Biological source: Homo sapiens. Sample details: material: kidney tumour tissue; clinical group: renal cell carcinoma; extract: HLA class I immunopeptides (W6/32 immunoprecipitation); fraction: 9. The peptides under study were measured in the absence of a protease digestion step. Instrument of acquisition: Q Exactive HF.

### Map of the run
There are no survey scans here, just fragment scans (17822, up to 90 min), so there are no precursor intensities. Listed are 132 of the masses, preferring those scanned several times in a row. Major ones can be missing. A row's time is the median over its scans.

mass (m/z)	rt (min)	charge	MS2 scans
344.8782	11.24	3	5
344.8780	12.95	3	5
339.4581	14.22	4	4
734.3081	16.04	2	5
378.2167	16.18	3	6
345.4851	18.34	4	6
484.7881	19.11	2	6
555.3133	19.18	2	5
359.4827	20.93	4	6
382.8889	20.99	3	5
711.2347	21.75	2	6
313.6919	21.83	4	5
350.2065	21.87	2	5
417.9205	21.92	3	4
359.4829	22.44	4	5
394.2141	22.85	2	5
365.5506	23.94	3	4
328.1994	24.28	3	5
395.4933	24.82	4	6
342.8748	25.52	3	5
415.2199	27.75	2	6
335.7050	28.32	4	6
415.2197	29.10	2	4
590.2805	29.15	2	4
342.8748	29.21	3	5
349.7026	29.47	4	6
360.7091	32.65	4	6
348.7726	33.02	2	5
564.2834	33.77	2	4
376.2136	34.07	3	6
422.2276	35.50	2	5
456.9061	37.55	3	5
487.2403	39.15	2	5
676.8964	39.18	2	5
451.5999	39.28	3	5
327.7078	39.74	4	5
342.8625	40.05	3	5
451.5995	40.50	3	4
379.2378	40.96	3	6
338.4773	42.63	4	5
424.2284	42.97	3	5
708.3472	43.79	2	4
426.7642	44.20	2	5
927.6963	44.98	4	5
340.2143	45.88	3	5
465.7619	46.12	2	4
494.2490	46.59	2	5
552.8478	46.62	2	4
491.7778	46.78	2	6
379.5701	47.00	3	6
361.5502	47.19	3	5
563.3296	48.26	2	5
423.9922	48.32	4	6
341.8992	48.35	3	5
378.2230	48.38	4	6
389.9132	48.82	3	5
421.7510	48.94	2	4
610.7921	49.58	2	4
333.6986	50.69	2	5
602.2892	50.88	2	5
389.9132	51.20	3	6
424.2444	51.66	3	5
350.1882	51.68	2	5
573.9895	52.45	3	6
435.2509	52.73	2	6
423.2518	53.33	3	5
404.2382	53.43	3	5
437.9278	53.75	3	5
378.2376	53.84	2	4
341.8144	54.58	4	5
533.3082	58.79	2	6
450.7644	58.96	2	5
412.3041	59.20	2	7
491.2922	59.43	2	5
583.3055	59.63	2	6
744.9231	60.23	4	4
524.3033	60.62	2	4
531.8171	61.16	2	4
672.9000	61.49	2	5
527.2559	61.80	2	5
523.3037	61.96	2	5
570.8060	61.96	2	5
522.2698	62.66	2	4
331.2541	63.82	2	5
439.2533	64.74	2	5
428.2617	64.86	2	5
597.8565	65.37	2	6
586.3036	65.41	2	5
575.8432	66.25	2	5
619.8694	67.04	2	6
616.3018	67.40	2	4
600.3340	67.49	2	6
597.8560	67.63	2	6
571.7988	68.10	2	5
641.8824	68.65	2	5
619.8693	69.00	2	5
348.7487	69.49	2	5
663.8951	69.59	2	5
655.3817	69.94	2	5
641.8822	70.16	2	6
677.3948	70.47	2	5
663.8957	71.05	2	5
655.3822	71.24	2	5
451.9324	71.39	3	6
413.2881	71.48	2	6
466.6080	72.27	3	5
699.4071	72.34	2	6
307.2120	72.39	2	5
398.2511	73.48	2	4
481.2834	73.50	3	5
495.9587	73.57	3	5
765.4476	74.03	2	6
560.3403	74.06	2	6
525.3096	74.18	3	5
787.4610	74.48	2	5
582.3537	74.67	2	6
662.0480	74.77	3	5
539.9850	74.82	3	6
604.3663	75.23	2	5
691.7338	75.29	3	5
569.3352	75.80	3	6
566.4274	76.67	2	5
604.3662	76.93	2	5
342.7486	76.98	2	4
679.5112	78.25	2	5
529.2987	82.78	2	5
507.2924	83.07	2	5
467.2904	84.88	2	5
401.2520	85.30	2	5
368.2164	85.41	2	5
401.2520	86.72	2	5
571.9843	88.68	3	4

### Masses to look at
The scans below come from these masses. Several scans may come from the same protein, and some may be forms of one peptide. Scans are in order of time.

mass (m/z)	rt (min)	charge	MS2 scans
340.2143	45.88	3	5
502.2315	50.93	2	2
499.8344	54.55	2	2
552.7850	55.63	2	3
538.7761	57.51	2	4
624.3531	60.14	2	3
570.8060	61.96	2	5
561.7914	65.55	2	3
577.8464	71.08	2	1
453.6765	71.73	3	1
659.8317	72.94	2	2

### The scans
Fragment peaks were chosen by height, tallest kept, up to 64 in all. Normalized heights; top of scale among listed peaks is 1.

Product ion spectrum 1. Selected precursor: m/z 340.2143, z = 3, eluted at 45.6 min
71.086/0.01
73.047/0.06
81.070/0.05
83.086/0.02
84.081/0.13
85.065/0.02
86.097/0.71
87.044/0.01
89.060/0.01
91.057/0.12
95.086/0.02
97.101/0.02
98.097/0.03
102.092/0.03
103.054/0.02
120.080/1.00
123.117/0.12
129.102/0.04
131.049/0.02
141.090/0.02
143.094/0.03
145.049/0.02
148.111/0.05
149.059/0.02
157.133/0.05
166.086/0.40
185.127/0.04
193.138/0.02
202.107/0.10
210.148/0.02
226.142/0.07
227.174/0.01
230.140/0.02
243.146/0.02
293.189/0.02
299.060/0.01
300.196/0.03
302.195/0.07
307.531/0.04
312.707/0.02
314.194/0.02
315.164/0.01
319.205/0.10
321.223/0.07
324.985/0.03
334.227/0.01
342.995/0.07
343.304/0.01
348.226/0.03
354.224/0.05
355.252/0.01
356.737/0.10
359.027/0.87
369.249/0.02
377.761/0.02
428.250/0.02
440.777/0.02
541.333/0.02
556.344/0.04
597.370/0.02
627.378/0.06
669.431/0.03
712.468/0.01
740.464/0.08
Ion assignments:
mz,ion
120.08,imm. F
86.10,imm. L/I
166.09,y1
84.08,imm. K-NH3
740.46,b7
157.13,internal LA-CO
556.34,b5
185.13,internal LA
669.43,b6
428.25,internal AKDL
315.16,internal AKD
712.47,a7
227.17,internal LL
Possible sequences: {"KAKDLLALF": 0.85}

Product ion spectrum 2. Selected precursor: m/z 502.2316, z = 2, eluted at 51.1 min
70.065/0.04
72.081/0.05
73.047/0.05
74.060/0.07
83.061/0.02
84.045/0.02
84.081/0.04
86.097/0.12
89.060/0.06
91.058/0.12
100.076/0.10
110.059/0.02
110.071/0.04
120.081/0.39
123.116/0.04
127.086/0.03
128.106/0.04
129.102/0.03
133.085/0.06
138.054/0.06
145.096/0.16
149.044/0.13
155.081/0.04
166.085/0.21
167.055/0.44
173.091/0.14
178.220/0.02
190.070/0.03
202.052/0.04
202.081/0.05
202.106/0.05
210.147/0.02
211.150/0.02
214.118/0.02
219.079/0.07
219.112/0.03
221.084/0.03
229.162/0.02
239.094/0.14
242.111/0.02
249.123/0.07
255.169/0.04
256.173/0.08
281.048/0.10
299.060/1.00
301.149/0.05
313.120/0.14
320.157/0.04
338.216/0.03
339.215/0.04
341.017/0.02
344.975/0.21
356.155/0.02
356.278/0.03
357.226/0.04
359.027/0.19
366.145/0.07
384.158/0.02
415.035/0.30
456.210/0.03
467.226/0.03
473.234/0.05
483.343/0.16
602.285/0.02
Ion assignments:
mz,ion
120.08,imm. F
166.09,y1
145.10,a2
173.09,b2
313.12,y2
249.12,y2-CH4SO
366.15,y3-H2O
74.06,imm. T
473.23,b5
72.08,imm. V
301.15,internal SNV
320.16,y3-CH4SO
155.08,b2-H2O
467.23,y4-CH4SO
456.21,b5-NH3
356.16,b4-H2O
384.16,y3
242.11,b3-H2O
602.29,b6-H2O
Possible sequences: {"ATSNVFAM(+15.99)F": 0.90}

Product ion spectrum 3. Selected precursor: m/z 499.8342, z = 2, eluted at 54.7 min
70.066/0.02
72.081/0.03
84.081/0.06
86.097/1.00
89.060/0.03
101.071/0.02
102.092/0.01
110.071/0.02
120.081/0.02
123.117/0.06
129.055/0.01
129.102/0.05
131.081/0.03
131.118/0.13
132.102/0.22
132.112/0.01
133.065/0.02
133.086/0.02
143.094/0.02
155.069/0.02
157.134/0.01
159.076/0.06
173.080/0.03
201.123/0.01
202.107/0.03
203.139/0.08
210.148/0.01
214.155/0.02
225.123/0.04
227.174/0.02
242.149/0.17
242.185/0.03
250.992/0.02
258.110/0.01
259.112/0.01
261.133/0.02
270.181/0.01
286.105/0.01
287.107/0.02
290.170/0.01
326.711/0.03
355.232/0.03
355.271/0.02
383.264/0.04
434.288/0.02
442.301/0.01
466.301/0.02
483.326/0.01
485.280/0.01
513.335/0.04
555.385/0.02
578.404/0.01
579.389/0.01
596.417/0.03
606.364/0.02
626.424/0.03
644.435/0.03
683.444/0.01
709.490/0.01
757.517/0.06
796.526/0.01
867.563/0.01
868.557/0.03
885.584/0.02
Ion assignments:
mz,ion
86.10,imm. L/I
132.10,y1
242.15,b2
203.14,y2
84.08,imm. K-NH3
757.52,y7
159.08,internal SA
225.12,b2-NH3
242.19,internal IK
626.42,y6-H2O
596.42,b5
355.23,b3
644.44,y6
868.56,y8-NH3
131.08,internal SA-CO
355.27,internal IKL
227.17,internal LL
214.16,a2
101.07,imm. Q
434.29,b8^2
885.58,y8
466.30,b4-NH3
796.53,b7
483.33,b4
867.56,b8
578.40,b5-H2O
201.12,internal LS
290.17,y3
709.49,b6
442.30,internal KLLS
579.39,b5-NH3
Possible sequences: {"IQIKLLSAL": 0.99}

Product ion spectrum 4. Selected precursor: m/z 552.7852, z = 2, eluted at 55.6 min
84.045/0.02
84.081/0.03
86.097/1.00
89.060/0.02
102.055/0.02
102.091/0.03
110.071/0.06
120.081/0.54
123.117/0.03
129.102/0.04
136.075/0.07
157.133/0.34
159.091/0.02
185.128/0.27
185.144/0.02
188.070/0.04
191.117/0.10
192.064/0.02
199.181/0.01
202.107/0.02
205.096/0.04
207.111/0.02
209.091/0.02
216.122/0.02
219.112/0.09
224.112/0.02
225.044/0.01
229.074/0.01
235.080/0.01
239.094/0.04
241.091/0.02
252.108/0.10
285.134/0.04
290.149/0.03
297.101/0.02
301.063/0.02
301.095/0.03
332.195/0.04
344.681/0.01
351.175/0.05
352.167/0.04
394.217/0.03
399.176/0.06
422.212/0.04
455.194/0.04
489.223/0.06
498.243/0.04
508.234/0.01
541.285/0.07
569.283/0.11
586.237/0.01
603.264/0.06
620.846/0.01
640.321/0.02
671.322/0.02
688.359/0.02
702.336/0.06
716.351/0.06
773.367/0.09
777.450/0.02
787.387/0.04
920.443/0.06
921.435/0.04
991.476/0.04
Ion assignments:
mz,ion
86.10,imm. L/I
120.08,imm. F
157.13,a2
185.13,b2
191.12,internal AF-CO
252.11,internal NH
219.11,internal AF
773.37,y6
920.44,y7
110.07,imm. H
489.22,y3
702.34,y5
399.18,internal NHF
603.26,y4
351.18,internal VNH
285.13,internal HF
991.48,y8
205.10,y1
332.20,b3
352.17,y2
422.21,internal AVNH
498.24,internal VNHF
290.15,internal AFA
224.11,internal NH-CO
159.09,imm. W
586.24,y4-NH3
Possible sequences: {"IAFAVNHFW": 0.99}

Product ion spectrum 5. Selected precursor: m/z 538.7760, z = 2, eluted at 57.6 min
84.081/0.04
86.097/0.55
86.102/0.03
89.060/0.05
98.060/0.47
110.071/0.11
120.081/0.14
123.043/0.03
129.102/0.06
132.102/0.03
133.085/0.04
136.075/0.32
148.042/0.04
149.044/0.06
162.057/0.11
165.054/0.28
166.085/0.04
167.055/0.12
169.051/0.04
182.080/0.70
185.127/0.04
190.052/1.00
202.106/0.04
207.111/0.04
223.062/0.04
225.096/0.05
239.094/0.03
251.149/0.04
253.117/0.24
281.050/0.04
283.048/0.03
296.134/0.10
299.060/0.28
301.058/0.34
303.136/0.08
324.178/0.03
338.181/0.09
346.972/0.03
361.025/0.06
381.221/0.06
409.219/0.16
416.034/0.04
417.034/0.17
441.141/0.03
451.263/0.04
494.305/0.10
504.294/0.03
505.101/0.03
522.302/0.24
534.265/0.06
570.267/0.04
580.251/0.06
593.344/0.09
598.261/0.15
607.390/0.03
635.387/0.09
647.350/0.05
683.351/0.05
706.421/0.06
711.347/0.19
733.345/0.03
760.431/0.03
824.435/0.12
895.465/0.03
Ion assignments:
mz,ion
190.05,b1
182.08,y1
86.10,imm. L/I
136.08,imm. Y
253.12,y2
711.35,b6
409.22,internal IASH
598.26,b5
824.44,b7
110.07,imm. H
162.06,a1
296.13,internal ASH
338.18,internal SHL
303.14,b2
580.25,b5-H2O
534.27,b5-CH4SO
647.35,b6-CH4SO
225.10,internal SH
683.35,a6
185.13,internal IA
570.27,a5
251.15,internal HL
451.26,internal SHLL
895.47,b8
760.43,b7-CH4SO
Possible sequences: {"(+42.01)-M(+15.99)IASHLLAY": 0.99}

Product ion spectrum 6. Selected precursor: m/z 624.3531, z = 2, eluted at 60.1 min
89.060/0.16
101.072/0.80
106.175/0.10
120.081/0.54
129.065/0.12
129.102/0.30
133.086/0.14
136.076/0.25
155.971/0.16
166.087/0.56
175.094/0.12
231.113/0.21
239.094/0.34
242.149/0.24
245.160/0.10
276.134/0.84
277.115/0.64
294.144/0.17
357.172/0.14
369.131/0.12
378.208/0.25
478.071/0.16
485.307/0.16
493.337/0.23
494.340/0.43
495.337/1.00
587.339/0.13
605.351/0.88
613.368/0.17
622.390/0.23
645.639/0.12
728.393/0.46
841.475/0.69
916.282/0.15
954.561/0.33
Ion assignments:
mz,ion
276.13,y2-H2O
101.07,imm. Q
841.48,b8
277.12,y2-NH3
166.09,y1
120.08,imm. F
728.39,b7
954.56,b9
613.37,b6
294.14,y2
485.31,b5
Possible sequences: {"KSLGVQDLLQF": 0.99}

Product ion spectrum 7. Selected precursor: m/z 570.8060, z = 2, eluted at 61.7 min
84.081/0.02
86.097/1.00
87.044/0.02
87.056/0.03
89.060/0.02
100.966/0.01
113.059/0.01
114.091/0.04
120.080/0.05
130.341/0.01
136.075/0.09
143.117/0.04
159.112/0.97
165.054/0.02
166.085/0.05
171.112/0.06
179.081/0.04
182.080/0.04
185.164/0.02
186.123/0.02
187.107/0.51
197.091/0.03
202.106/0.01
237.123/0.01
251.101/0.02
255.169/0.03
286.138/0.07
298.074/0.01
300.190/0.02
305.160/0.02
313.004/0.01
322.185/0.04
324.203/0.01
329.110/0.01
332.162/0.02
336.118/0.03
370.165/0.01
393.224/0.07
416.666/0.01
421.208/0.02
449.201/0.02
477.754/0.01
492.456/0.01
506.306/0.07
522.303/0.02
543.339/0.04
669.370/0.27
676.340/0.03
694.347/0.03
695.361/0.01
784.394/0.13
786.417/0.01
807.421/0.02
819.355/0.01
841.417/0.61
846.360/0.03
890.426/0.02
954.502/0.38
Ion assignments:
mz,ion
86.10,imm. L/I
159.11,a2
841.42,y7
187.11,b2
954.50,y8
669.37,y5
784.39,y6
136.08,imm. Y
286.14,internal IGD
393.22,y3
506.31,y4
171.11,internal IG
166.09,y1
120.08,imm. F
143.12,internal IG-CO
322.19,y2
336.12,internal GDY
449.20,internal IGDY
421.21,y7^2
300.19,b3
305.16,y2-NH3
477.75,y8^2
Possible sequences: {"SVIGDYLARF": 0.99}

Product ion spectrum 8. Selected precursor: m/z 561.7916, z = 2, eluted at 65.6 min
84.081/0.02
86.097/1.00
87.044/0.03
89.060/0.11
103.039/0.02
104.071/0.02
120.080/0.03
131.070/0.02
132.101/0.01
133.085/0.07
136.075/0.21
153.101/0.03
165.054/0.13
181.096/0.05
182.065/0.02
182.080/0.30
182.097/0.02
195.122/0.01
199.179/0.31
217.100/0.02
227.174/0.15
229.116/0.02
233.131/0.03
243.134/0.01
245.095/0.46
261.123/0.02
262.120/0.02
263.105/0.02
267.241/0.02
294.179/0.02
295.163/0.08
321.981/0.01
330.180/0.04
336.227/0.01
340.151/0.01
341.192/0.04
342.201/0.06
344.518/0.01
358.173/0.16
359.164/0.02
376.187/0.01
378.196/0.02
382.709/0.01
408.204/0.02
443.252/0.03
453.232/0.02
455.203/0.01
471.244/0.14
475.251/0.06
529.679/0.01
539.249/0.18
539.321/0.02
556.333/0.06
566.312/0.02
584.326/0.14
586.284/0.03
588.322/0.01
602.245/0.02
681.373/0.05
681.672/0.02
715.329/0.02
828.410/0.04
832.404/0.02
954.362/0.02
Ion assignments:
mz,ion
86.10,imm. L/I
245.10,internal PM(+15.99)
199.18,a2
182.08,y1
136.08,imm. Y
539.25,y4
227.17,b2
584.33,b5
471.24,b4
295.16,y2
475.25,y4-CH4SO
342.20,b3
556.33,a5
681.37,b6
828.41,b7
233.13,internal M(+15.99)I-CO
229.12,internal LD
261.12,internal M(+15.99)I
217.10,internal PM(+15.99)-CO
832.40,y7-CH4SO
453.23,b4-H2O
566.31,b5-H2O
243.13,internal EL
Possible sequences: {"LLDELPM(+15.99)IY": 0.99}

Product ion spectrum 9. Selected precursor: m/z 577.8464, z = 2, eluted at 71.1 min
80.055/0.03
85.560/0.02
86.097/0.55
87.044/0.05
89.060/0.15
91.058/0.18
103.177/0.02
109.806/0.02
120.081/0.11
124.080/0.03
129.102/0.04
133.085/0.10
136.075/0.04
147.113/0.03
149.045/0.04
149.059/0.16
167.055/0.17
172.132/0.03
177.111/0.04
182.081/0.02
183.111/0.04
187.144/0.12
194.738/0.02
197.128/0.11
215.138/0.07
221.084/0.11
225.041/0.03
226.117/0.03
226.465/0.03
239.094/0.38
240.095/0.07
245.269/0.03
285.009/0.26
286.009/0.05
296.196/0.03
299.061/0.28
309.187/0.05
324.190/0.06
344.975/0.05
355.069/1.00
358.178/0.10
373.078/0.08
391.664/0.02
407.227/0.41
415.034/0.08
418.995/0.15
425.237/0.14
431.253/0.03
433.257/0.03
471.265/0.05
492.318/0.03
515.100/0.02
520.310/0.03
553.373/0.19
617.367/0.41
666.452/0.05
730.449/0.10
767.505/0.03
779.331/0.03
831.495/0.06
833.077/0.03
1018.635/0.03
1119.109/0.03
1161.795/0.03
Ion assignments:
mz,ion
86.10,imm. L/I
407.23,y3
617.37,y5
425.24,b4
730.45,y6
358.18,internal PLM(+15.99)
831.50,y7
324.19,b3
666.45,y6-CH4SO
309.19,y5^2
129.10,y1-H2O
183.11,a2
147.11,y1
520.31,y4
296.20,a3
Possible sequences: {"(-17.03)-QVLTLPLM(+15.99)LK": 0.98}

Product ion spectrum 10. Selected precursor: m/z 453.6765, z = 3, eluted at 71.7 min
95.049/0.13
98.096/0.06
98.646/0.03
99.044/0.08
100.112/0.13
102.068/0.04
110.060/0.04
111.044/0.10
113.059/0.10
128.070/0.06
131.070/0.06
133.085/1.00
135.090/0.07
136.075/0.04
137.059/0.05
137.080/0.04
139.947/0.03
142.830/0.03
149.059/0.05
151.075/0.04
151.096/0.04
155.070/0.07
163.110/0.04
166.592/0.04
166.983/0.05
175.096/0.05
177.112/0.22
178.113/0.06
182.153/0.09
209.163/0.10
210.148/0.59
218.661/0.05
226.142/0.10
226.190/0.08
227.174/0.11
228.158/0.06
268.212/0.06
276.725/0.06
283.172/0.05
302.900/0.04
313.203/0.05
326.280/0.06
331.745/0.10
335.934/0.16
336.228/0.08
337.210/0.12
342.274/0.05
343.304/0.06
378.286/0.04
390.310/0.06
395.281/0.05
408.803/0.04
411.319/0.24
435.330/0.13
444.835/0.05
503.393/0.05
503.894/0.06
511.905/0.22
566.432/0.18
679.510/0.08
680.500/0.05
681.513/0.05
Ion assignments:
mz,ion
566.43,b5
435.33,b4-H2O
227.17,b2
209.16,b2-H2O
679.51,b6
680.50,y6
378.29,y10^3
Possible sequences: {"LLLLLLLLLLLP-(-0.98)": 0.75}

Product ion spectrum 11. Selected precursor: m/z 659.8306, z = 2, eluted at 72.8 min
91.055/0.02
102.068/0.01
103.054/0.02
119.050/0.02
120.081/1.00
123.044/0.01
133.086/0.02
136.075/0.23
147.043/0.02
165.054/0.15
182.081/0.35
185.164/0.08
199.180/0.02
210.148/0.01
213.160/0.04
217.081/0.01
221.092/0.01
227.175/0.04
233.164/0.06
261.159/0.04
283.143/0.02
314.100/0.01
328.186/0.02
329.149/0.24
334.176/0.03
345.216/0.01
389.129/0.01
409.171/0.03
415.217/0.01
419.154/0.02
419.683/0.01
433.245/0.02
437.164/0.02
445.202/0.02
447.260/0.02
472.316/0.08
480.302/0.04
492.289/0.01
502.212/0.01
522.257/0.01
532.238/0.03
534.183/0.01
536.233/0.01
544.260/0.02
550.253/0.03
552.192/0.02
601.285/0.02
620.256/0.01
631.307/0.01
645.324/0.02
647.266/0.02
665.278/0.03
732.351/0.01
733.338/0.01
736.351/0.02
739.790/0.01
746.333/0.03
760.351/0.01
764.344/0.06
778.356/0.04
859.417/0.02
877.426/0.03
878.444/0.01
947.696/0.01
Ion assignments:
mz,ion
120.08,imm. F
182.08,y1
329.15,y2
136.08,imm. Y
185.16,a2
764.34,b7
233.16,internal LF-CO
261.16,internal LF
213.16,b2
227.18,internal LL
334.18,internal GYL
746.33,b7-H2O
877.43,b8
859.42,b8-H2O
544.26,b5
437.16,internal SEGY
328.19,b3
199.18,internal LL-CO
447.26,internal GYLL
601.29,b6
736.35,a7
221.09,internal GY
415.22,b4
389.13,internal DSEG
217.08,internal SE
Possible sequences: {"VLDSEGYLLFY": 0.99}

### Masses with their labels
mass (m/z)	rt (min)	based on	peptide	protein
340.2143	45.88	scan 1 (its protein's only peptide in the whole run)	KAKDLLALF	ESF1 (rests on one peptide)
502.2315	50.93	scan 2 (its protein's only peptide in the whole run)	ATSNVFAM(+15.99)F	MYL12A (or a close relative) (rests on one peptide)
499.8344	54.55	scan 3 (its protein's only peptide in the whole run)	IQIKLLSAL	HEATR3 (rests on one peptide)
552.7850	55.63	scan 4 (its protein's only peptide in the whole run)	IAFAVNHFW	PDZK1IP1 (rests on one peptide)
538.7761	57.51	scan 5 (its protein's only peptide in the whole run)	(+42.01)-M(+15.99)IASHLLAY	HK2 (rests on one peptide)
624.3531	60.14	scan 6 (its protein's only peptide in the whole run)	KSLGVQDLLQF	DHX38 (rests on one peptide)
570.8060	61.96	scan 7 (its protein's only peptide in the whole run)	SVIGDYLARF	UBTF (rests on one peptide)
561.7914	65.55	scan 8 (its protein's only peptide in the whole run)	LLDELPM(+15.99)IY	ACER3 (rests on one peptide)
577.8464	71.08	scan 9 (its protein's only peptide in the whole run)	(-17.03)-QVLTLPLM(+15.99)LK	CPNE1 (rests on one peptide)
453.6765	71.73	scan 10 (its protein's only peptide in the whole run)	LLLLLLLLLLLP-(-0.98) (uncertain)	PLXNA1, if the peptide is right (rests on one peptide)
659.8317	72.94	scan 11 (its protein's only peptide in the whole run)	VLDSEGYLLFY	USP27X (or a close relative) (rests on one peptide)